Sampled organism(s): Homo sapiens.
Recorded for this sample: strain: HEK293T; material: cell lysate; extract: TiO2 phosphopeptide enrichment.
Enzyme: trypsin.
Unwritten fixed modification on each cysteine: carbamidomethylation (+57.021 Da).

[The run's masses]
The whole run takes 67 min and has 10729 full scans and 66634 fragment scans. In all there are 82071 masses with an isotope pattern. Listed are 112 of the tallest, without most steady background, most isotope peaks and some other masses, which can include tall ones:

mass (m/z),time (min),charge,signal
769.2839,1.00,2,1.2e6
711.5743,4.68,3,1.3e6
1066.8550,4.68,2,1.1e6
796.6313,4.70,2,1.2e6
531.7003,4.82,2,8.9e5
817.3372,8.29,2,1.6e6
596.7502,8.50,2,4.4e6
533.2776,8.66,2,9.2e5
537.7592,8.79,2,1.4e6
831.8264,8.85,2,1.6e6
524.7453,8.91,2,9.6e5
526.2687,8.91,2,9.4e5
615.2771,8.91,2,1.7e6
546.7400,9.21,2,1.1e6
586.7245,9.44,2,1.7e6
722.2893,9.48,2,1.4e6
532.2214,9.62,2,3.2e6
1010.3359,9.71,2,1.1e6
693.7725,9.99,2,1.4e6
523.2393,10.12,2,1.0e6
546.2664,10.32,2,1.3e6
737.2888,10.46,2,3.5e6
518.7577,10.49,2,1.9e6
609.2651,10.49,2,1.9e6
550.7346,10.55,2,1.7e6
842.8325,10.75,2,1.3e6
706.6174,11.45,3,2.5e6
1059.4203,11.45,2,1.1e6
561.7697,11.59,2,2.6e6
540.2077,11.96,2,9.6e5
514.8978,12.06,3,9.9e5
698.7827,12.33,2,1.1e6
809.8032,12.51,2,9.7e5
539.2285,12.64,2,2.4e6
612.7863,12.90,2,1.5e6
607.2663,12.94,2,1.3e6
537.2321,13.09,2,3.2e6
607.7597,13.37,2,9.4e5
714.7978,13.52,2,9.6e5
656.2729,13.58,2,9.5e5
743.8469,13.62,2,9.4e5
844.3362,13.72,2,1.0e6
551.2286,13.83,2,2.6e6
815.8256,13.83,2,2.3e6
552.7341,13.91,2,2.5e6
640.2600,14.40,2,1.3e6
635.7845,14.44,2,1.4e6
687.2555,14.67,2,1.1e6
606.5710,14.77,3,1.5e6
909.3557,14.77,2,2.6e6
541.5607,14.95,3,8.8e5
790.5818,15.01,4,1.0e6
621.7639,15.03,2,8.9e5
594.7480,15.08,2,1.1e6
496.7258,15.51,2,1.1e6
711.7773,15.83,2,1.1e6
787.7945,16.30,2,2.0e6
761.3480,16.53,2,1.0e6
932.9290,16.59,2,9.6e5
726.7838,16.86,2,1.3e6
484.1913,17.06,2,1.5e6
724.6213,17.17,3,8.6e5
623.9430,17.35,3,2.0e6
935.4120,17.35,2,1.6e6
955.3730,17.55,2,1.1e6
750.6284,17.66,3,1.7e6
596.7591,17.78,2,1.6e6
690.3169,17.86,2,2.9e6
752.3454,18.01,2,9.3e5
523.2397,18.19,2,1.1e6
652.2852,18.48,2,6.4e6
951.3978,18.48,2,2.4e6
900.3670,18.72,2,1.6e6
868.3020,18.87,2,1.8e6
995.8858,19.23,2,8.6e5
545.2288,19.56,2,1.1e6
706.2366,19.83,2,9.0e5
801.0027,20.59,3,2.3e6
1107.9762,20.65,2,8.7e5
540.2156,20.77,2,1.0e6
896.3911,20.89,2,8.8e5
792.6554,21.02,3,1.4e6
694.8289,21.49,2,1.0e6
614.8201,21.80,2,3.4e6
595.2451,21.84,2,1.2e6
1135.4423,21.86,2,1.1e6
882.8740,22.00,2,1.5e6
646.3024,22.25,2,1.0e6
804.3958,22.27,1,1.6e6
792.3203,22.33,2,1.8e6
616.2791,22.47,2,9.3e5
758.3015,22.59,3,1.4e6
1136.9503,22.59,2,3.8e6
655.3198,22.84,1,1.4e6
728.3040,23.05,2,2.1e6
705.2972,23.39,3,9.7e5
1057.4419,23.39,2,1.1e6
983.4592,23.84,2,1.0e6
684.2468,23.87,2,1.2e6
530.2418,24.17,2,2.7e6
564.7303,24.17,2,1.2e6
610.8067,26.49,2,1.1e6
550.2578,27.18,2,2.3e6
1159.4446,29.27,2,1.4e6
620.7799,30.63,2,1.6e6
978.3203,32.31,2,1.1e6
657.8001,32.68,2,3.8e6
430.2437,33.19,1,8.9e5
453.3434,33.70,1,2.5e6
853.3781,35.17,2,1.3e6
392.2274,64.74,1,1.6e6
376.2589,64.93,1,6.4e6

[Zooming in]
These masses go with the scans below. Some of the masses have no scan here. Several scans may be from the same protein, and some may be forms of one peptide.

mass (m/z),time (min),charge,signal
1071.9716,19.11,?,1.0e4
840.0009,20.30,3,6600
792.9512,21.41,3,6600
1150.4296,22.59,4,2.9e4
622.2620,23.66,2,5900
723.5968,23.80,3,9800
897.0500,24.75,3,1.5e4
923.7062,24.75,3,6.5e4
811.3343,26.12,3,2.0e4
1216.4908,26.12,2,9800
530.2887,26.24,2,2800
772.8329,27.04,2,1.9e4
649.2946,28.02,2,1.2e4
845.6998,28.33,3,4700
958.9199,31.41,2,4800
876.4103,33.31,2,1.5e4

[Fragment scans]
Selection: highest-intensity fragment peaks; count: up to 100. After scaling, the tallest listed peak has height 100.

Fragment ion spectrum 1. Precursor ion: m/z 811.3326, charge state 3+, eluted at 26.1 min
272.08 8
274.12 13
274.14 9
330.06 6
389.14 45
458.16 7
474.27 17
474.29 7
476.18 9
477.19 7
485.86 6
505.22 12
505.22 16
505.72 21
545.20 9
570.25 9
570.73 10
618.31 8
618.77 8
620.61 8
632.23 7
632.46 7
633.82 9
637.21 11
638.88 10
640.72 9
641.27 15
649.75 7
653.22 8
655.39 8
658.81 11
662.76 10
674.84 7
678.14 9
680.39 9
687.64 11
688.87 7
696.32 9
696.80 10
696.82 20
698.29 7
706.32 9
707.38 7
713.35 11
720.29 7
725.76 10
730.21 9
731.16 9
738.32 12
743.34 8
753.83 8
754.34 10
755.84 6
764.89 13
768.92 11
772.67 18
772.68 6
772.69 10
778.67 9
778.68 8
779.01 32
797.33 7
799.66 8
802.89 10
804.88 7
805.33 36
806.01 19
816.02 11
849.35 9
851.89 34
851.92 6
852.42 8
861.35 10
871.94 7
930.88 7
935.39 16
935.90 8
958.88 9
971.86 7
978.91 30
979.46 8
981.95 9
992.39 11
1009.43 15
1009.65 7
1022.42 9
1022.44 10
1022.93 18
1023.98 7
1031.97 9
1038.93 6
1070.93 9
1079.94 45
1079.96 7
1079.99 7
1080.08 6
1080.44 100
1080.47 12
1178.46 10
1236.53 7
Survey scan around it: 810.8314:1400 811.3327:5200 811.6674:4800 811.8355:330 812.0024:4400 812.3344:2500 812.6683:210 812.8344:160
Peak assignments: 474.27 y4+ | 641.27 y5+ +S(+79.97) | 1009.43 y9+ | 505.22 y9++ | 696.32 y12++ +RPE | 753.83 y13++ +D | 851.89 y15++ +PV | 935.39 y16++ +S(+79.97) | 978.91 y17++ +S | 1022.42 y18++ +S | 1079.94 y19++ +D | 720.29 y19+++ | 274.12 b2+ +SW | 389.14 b3+ +D | 476.18 b4+ +S | 730.21 b6+ +SS(+79.97) | 992.39 y9-NH3+ | 802.89 y15-H3PO4++ | 1070.93 y19-H2O++ | 458.16 b4-H2O+ | 545.20 b5-H2O+ | 632.23 b6-H3PO4+ | 930.88 b17-H3PO4++ | 1080.44 b20-H3PO4++ | 778.67 prec-H3PO4+++ | 805.33 prec-H2O+++ | 754.34 y13++ 13C | 1022.93 y18++ 13C
Possible identities: {"SWDSSS(+79.97)PVDRPEPEAAS(+79.97)PTTR": "98%"}

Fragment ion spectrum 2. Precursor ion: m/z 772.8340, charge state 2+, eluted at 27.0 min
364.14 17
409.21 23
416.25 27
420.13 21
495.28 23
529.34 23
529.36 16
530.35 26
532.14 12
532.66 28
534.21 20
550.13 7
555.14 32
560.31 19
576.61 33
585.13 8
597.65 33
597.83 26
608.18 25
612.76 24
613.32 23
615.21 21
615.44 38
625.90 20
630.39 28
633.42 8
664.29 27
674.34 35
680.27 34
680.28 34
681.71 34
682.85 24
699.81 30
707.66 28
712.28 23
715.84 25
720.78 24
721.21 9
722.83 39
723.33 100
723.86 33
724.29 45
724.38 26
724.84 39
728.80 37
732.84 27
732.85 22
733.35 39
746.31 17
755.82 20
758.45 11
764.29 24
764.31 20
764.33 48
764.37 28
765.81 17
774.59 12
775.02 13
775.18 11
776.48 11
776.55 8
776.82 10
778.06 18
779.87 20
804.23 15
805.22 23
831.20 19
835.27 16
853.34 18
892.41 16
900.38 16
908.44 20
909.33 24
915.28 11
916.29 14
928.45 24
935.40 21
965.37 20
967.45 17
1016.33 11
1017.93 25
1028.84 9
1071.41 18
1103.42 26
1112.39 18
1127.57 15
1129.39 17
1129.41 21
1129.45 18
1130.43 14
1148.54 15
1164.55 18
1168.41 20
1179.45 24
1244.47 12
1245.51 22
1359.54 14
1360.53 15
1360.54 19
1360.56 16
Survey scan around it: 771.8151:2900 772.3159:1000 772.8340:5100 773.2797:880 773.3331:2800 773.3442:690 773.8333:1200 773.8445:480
Peak assignments: 416.25 y4+ | 529.34 y5+ +L | 630.39 y6+ +T | 758.45 y7+ +Q | 1359.54 y10+ +DY(+79.97)Y(+79.97) | 680.27 y10++ | 915.28 b6+ | 1016.33 b7+ +T | 1129.41 b8+ +L | 1112.39 b8-NH3+ | 1168.41 b9-H2O+ | 723.86 prec-H3PO4++ | 764.31 prec-NH3++ | 1360.54 y10+ 13C
Possible identities: {"GKDY(+79.97)Y(+79.97)QTLGLAR": "90%"}

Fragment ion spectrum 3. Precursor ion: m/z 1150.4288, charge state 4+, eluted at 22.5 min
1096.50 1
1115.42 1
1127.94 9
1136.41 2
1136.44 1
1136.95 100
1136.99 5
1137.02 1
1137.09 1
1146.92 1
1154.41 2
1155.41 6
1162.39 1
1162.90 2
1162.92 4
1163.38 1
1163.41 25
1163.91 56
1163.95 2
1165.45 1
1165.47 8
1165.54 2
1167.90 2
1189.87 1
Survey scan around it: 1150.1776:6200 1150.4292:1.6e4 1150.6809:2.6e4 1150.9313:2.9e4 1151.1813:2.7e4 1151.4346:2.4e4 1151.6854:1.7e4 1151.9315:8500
Peak assignments: nothing assigned
Possible identities: not identified

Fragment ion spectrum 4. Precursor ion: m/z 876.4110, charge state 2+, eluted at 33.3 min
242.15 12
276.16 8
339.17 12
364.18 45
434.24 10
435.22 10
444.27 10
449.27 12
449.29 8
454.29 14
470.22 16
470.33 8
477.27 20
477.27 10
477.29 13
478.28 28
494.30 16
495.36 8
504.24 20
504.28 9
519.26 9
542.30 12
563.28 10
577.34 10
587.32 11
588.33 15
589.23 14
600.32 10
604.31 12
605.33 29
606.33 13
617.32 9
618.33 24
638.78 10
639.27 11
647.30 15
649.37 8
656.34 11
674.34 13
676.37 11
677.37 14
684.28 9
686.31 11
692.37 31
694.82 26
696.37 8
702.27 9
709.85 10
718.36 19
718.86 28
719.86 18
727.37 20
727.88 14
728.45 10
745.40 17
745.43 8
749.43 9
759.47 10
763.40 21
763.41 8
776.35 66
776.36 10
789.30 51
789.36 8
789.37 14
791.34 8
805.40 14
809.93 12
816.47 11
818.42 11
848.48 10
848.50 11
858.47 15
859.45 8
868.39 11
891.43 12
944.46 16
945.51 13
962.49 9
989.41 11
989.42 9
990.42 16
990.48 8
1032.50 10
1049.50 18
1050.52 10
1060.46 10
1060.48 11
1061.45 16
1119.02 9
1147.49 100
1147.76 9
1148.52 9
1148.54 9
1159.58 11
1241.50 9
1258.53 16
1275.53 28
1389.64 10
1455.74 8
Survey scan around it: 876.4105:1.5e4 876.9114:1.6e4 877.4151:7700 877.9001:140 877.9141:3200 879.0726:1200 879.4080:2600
Peak assignments: 276.16 y2+ +EK | 702.27 y6+ | 789.30 y7+ +S | 989.42 y9+ +LS | 1060.46 y10+ +A | 1147.49 y11+ +S | 1275.53 y12+ +Q | 694.82 y13++ +L | 776.35 y14++ +Y | 364.18 b3+ +TVY | 477.27 b4+ +L | 605.33 b5+ +Q | 692.37 b6+ +S | 763.40 b7+ +A | 891.43 y9-H3PO4+ | 962.49 y10-H3PO4+ | 1049.50 y11-H3PO4+ | 1258.53 y12-NH3+ | 686.31 y13-NH3++ | 727.37 y14-H3PO4++ | 587.32 b5-H2O+ | 745.40 b7-H2O+ | 858.47 b8-H2O+ | 859.45 b8-NH3+ | 945.51 b9-H2O+ | 577.34 a5+ | 504.28 VYLQ internal
Possible identities: {"TVYLQSALSSSTS(+79.97)AEK": "50%", "TVYLQSALSSS(+79.97)TSAEK": "25%", "TVYLQSALSSST(+79.97)SAEK": "20%", "TVYLQSALSS(+79.97)STSAEK": "5%"}
Localization is not certain.

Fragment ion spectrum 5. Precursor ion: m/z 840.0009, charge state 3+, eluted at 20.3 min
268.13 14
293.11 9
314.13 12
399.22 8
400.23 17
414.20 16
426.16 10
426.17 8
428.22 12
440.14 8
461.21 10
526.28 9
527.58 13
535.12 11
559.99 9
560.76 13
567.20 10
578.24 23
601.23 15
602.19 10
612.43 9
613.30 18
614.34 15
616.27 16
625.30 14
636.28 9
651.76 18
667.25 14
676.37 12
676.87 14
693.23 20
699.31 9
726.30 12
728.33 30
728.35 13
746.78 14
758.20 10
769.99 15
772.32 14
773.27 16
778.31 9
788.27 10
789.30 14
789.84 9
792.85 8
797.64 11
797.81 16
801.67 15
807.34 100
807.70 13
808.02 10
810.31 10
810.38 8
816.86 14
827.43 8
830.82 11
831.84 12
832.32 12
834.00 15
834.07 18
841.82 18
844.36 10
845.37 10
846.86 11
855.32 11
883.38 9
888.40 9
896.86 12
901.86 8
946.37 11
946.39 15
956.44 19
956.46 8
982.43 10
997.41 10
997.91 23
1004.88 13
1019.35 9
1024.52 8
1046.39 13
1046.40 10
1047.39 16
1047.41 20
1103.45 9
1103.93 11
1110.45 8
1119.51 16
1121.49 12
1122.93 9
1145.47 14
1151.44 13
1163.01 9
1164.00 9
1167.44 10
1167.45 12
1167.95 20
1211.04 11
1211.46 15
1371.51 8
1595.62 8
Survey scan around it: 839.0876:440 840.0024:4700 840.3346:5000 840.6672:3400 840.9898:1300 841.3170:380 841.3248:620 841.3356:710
Peak assignments: 526.28 y4+ | 613.30 y5+ +S | 728.33 y6+ +D | 414.20 y7++ +V | 956.44 y8+ +E | 1119.51 y9+ +Y | 901.86 y15++ | 1046.39 y18++ +SDS | 1167.45 y20++ +EI | 314.13 b3+ +PSE | 844.36 b8+ | 1103.45 b11+ +GSD | 810.38 y7-NH3+ | 616.27 y10-NH3++ | 997.41 y18-H3PO4++ | 883.38 b9-H2O+ | 807.34 prec-H3PO4+++ | 834.00 prec-H2O+++ | 845.37 b8+ 13C | 997.91 y18-H3PO4++ 13C | 1167.95 y20++ 13C
Possible identities: {"PSEISDSQGSDS(+79.97)EYEVDSNHQK": "75%", "PSEISDSQGS(+79.97)DSEYEVDSNHQK": "15%"}
Localization is not certain.

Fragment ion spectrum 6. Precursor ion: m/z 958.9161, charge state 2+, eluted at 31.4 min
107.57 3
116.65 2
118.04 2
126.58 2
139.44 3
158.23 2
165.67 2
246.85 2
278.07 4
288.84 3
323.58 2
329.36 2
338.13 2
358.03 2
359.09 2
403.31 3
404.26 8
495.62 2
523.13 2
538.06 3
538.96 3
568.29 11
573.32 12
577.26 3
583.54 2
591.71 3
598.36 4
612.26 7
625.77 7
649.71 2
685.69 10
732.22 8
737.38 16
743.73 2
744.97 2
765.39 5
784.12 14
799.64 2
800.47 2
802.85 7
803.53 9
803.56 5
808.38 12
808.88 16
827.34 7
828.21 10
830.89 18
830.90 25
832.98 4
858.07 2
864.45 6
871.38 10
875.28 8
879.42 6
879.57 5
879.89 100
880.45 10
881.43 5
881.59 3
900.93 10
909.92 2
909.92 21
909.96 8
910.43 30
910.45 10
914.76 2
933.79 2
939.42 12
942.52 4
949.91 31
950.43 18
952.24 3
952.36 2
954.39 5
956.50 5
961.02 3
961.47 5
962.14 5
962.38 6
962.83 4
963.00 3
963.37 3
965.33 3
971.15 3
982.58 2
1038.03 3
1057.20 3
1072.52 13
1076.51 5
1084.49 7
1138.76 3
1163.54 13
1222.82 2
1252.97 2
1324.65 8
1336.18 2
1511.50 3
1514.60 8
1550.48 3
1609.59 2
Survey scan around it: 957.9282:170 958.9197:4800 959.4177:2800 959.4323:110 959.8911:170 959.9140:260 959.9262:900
Peak assignments: 404.26 y4+ | 737.38 y7+ +GEF | 881.43 y9+ +GS | 802.85 y16++ | 879.89 y18++ +PG | 612.26 b7+ | 830.89 y18-H3PO4++ | 871.38 y18-NH3++ | 909.92 prec-H3PO4++ | 949.91 prec-H2O++ | 910.43 prec-H3PO4++ 13C
Possible identities: {"GTPGPDSSGS(+79.97)LGSGEFTGVK": "50%", "GTPGPDSS(+79.97)GSLGSGEFTGVK": "30%", "GTPGPDSSGSLGS(+79.97)GEFTGVK": "5%"}
Localization is not certain.

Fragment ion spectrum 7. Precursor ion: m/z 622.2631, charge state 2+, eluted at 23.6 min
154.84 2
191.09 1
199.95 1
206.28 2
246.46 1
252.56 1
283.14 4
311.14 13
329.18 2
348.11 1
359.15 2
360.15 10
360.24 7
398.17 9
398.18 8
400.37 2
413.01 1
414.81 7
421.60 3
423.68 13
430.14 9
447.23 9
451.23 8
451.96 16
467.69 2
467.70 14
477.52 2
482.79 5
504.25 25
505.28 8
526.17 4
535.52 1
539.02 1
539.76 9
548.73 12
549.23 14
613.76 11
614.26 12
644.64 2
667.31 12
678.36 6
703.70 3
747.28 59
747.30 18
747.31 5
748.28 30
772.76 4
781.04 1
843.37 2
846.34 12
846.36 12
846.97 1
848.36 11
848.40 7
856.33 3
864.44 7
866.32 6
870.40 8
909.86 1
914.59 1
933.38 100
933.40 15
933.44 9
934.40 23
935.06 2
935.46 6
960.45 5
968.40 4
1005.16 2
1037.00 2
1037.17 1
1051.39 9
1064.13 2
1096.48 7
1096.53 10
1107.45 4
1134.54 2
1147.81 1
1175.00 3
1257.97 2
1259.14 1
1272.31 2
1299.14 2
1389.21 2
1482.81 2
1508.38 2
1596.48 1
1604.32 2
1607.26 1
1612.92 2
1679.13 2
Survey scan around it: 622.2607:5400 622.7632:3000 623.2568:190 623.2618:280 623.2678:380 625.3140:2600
Peak assignments: 447.23 y4+ | 504.25 y5+ +G | 747.28 y6+ +Y(+79.97) | 846.36 y7+ +V | 423.68 y7++ | 933.38 y8+ +S | 548.73 y9++ +Y | 311.14 b2+ +FY | 398.17 b3+ +S | 866.32 b7-H2O+ | 1051.39 b9-H2O+ | 283.14 a2+ | 613.76 prec-NH3++ | 430.14 SVY(+79.97) internal | 549.23 y9++ 13C | 614.26 prec-NH3++ 13C
Possible identities: {"FYSVY(+79.97)GSGQR": "99%"}

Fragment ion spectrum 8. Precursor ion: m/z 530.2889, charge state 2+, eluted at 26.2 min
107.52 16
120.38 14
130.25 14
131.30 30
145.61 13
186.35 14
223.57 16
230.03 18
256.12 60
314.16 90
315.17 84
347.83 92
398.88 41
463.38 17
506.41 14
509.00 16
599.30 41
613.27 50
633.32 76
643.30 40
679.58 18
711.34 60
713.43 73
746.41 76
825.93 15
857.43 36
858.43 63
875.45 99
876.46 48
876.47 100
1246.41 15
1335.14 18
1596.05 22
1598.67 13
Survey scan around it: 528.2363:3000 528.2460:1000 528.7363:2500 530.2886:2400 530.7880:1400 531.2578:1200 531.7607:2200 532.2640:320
Peak assignments: 633.32 y6+ | 746.41 y7+ +L | 875.45 y8+ +E | 599.30 b6+ | 857.43 y8-H2O+ | 858.43 y8-NH3+
Possible identities: {"ALELDGQSVK": "90%"}

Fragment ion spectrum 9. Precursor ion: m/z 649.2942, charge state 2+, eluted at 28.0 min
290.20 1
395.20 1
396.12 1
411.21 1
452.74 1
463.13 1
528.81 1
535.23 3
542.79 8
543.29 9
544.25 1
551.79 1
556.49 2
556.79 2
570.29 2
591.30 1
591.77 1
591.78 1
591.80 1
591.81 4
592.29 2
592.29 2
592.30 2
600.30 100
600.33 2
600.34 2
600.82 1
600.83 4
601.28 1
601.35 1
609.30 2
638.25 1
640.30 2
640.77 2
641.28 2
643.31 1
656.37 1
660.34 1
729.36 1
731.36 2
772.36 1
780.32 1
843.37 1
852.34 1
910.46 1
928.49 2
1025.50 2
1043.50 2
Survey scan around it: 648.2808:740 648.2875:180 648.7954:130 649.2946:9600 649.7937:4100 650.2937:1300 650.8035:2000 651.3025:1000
Peak assignments: 660.34 y5+ | 395.20 y6++ +E | 535.23 y8++ +S(+79.97)L | 591.78 y9++ +L | 396.12 b3+ +DLS(+79.97) | 638.25 b5+ +LE | 852.34 b7+ +VD | 544.25 y4-NH3+ | 643.31 y5-NH3+ | 772.36 y6-NH3+ | 542.79 y9-H3PO4++ | 910.46 b8-H3PO4+ | 1025.50 b9-H3PO4+ | 600.30 prec-H3PO4++ | 640.77 prec-NH3++ | 543.29 y9-H3PO4++ 13C | 592.29 y9++ 13C
Possible identities: {"DLS(+79.97)LEVDRDR": "99%"}

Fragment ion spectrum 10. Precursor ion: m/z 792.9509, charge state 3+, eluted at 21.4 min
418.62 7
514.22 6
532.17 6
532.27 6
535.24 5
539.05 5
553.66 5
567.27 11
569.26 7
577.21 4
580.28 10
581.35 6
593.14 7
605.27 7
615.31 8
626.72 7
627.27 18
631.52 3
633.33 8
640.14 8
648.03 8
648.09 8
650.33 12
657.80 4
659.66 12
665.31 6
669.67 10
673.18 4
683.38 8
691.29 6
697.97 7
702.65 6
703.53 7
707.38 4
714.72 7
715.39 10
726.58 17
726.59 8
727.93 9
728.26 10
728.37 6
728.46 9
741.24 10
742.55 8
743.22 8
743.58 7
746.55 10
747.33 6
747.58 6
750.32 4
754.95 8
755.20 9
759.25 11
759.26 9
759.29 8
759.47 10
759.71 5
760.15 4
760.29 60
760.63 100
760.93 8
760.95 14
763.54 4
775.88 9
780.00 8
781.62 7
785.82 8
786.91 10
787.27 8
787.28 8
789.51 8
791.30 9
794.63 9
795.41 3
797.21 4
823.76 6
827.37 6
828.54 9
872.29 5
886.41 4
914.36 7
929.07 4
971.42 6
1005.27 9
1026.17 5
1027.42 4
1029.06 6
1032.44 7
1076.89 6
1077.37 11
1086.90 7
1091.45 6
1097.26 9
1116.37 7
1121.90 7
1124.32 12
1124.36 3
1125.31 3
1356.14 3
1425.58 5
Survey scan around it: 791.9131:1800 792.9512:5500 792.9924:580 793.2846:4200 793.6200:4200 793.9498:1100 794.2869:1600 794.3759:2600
Peak assignments: 567.27 y4+ | 1027.42 y8+ | 514.22 y8++ | 627.27 y10++ +PE | 1425.58 y12+ +GD | 1076.89 y18++ | 1124.32 b10+ | 750.32 y14-H3PO4++ | 553.66 b10-H2O++ | 626.72 b12-H3PO4++ | 760.29 prec-H3PO4+++ | 787.27 prec-NH3+++
Possible identities: {"HSCS(+79.97)PMGDGDPEAMEES(+79.97)PRK": "65%", "HS(+79.97)CSPMGDGDPEAMEES(+79.97)PRK": "20%"}
Localization is not certain.

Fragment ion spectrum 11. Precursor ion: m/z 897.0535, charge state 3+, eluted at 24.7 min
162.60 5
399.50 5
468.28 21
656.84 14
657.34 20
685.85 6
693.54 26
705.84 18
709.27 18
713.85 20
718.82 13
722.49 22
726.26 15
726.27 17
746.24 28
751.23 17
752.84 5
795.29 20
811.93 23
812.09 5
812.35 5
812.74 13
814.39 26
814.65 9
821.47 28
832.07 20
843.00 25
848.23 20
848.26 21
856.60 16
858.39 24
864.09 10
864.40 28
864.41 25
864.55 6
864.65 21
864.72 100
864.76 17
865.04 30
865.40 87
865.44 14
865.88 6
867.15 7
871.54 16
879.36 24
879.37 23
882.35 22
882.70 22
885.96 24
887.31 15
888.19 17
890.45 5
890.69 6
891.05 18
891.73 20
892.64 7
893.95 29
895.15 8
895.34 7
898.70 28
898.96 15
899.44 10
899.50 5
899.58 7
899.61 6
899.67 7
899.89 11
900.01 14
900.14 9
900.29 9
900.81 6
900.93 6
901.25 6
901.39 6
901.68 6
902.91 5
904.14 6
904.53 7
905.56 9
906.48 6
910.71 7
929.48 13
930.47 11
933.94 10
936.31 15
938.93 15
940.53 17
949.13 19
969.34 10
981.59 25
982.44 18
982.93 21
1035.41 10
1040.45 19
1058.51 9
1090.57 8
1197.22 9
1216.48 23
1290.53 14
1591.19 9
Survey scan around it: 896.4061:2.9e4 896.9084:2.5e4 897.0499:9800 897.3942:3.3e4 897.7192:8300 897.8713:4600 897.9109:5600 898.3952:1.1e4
Peak assignments: 929.48 y9+ | 1058.51 y10+ +E | 713.85 y13++ +DRP | 938.93 y17++ | 982.44 y18++ +S | 1216.48 y21++ +S(+79.97)WD | 726.26 b5+ | 814.39 y8-H2O+ | 795.29 b6-H2O+ | 969.34 b8-H3PO4+ | 864.40 prec-H3PO4+++ | 891.05 prec-H2O+++
Possible identities: {"TRS(+79.97)WDSSS(+79.97)PVDRPEPEAASPTTR": "35%", "T(+79.97)RSWDSSS(+79.97)PVDRPEPEAASPTTR": "25%", "TRS(+79.97)WDS(+79.97)SSPVDRPEPEAASPTTR": "10%", "TRS(+79.97)WDSS(+79.97)SPVDRPEPEAASPTTR": "5%"}
Localization is not certain.

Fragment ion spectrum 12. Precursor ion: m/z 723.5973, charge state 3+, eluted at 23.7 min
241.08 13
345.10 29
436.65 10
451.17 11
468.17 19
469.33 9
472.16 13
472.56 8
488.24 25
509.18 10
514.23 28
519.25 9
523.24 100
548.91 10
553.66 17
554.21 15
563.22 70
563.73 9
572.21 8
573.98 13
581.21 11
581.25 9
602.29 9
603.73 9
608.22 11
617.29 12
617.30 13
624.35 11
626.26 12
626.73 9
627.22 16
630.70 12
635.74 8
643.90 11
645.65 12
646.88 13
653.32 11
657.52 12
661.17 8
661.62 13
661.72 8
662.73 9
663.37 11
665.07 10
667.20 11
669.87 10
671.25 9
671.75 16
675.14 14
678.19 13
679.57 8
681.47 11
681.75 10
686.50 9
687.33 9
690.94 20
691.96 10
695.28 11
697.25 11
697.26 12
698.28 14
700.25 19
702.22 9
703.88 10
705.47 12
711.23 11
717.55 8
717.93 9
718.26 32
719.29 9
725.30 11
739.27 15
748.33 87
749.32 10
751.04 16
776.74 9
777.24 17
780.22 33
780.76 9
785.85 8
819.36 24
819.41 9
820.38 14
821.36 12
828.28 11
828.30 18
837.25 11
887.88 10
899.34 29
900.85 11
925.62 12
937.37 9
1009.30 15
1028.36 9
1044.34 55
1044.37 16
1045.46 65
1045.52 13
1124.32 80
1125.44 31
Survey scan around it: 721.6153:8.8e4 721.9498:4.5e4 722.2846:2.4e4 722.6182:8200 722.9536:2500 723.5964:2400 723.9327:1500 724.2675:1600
Peak assignments: 488.24 y4+ | 617.29 y5+ +E | 748.33 y6+ +M | 819.36 y7+ +A | 1045.46 y9+ +PE | 523.24 y9++ | 695.28 y13++ | 780.22 b6+ | 837.25 b7+ +G | 1009.30 b9+ +DG | 1124.32 b10+ +D | 711.23 b13++ +PEA | 776.74 b14++ +M | 514.23 y9-H2O++ | 739.27 b7-H3PO4+ | 553.66 b10-H2O++ | 626.73 b12-H3PO4++ | 702.22 b13-H2O++ | 690.94 prec-H3PO4+++ | 717.93 prec-NH3+++ | 345.10 GDGD internal
Possible identities: {"HSCS(+79.97)PMGDGDPEAMEESPR": "70%", "HS(+79.97)CSPMGDGDPEAMEESPR": "15%"}
Localization is not certain.

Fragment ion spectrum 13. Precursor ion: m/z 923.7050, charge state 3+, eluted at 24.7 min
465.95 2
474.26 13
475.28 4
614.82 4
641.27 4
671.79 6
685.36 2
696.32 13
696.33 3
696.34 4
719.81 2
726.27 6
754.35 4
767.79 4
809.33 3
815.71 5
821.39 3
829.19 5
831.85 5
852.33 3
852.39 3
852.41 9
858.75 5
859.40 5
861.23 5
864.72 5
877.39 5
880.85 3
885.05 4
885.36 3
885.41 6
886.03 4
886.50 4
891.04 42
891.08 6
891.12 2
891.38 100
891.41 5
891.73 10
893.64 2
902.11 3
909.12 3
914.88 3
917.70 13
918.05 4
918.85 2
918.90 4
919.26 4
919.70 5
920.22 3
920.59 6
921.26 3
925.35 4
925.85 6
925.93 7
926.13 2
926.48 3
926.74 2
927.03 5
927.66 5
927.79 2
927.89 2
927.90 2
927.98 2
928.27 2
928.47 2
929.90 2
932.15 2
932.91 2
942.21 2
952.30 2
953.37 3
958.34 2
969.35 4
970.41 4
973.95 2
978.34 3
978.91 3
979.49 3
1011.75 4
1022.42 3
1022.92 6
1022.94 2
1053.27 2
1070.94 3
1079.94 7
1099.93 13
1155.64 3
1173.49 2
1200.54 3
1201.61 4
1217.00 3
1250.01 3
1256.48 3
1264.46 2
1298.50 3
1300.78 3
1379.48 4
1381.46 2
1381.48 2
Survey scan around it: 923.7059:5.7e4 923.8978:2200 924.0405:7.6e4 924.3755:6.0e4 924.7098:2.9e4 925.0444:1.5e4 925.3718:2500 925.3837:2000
Compared with scan 1, this peptide measures about 337.12 Da heavier. Shared peaks include scan 1's y4+, y5+, y12++, y17++, y18++ and y19++. Shifted by that mass: scan 1's b3+ to 726.27 (b5+ here).
Peak assignments: 474.26 y4+ | 641.27 y5+ +S(+79.97) | 696.32 y12++ | 978.91 y17++ | 1022.42 y18++ +S | 1079.94 y19++ +D | 1256.48 y21++ +S(+79.97)W | 726.27 b5+ | 767.79 b12++ | 880.85 b14++ +PE | 685.36 y7-H3PO4+ | 970.41 y17-NH3++ | 1070.94 y19-H2O++ | 969.35 b8-H3PO4+ | 831.85 b14-H3PO4++ | 891.04 prec-H3PO4+++ | 917.70 prec-H2O+++ | 891.38 prec-H3PO4+++ 13C | 1022.92 y18++ 13C
Possible identities: {"TRS(+79.97)WDSSS(+79.97)PVDRPEPEAAS(+79.97)PTTR": "55%", "TRS(+79.97)WDSS(+79.97)SPVDRPEPEAAS(+79.97)PTTR": "15%", "T(+79.97)RSWDSSS(+79.97)PVDRPEPEAAS(+79.97)PTTR": "10%", "TRSWDS(+79.97)SS(+79.97)PVDRPEPEAAS(+79.97)PTTR": "5%"}
Localization is not certain.

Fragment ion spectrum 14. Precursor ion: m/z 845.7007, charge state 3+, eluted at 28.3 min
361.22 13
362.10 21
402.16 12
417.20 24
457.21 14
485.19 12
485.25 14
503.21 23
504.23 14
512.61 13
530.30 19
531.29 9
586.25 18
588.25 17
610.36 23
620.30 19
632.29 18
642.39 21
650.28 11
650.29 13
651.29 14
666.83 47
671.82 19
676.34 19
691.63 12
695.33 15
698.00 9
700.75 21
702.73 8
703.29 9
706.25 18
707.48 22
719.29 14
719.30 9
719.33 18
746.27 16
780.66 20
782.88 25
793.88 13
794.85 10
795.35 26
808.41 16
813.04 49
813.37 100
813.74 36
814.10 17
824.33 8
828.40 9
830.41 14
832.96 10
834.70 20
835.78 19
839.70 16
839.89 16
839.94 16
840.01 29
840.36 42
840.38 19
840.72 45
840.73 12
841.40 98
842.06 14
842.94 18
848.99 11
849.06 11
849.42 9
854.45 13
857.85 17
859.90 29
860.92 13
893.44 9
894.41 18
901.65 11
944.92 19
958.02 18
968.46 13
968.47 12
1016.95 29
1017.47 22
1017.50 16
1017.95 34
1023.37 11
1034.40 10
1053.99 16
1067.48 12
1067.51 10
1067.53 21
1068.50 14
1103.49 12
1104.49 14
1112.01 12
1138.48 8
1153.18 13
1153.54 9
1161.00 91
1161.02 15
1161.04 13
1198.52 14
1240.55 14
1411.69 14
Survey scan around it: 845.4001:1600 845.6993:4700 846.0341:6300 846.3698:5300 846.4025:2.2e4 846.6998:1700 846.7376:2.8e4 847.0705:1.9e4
Peak assignments: 361.22 y3+ +VSR | 782.88 y14++ | 859.90 y16++ +PG | 1016.95 y18++ +FS(+79.97) | 1067.48 y19++ +T | 402.16 b4+ | 503.21 b5+ +T | 650.28 b6+ +F | 610.36 y6-H2O+ | 894.41 y17-H3PO4++ | 1053.99 y20-H3PO4++ | 485.19 b5-H2O+ | 719.30 b7-H3PO4+ | 813.04 prec-H3PO4+++ | 839.70 prec-H2O+++ | 840.01 prec-NH3+++
Possible identities: {"SQDATFS(+79.97)PGSEQAEKS(+79.97)PGPIVSR": "80%", "SQDATFS(+79.97)PGS(+79.97)EQAEKSPGPIVSR": "5%"}
Localization is not certain.

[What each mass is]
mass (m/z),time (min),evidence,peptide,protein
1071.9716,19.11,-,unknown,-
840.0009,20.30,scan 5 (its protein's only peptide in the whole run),PSEISDSQGSDS(+79.97)EYEVDSNHQK (site uncertain),SDK2 (rests on one peptide)
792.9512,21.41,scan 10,HSCS(+79.97)PMGDGDPEAMEES(+79.97)PRK (site uncertain),USP36
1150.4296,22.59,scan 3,unknown,-
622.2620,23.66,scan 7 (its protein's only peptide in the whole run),FYSVY(+79.97)GSGQR,MRPS23 (rests on one peptide)
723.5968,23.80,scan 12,HSCS(+79.97)PMGDGDPEAMEESPR (site uncertain),USP36
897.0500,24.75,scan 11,TRS(+79.97)WDSSS(+79.97)PVDRPEPEAASPTTR (only a guess),"ZC3HC1, if the peptide is right"
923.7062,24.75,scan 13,TRS(+79.97)WDSSS(+79.97)PVDRPEPEAAS(+79.97)PTTR (site uncertain),ZC3HC1
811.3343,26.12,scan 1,SWDSSS(+79.97)PVDRPEPEAAS(+79.97)PTTR,ZC3HC1
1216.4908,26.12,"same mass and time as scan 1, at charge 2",SWDSSS(+79.97)PVDRPEPEAAS(+79.97)PTTR,ZC3HC1
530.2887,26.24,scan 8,ALELDGQSVK,STUB1
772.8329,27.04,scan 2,GKDY(+79.97)Y(+79.97)QTLGLAR,DNAJB1
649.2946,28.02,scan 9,DLS(+79.97)LEVDRDR,UBR5
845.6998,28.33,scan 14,SQDATFS(+79.97)PGSEQAEKS(+79.97)PGPIVSR (site uncertain),ZC3HC1
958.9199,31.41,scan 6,GTPGPDSSGS(+79.97)LGSGEFTGVK (site uncertain),EPS15L1
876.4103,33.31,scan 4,TVYLQSALSSSTS(+79.97)AEK (site uncertain),EI24

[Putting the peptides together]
- Scans 1, 13 and 14: 3 peptides of Zinc finger C3HC-type protein 1 (ZC3HC1, Q86WB0). These scans cover residues 329-374 of its 502 residues. Scan 11 may belong here too.
- Scans 10 and 12: 2 peptides of Ubiquitin carboxyl-terminal hydrolase 36 (USP36, Q9P275). These scans cover residues 936-955 of its 1123 residues.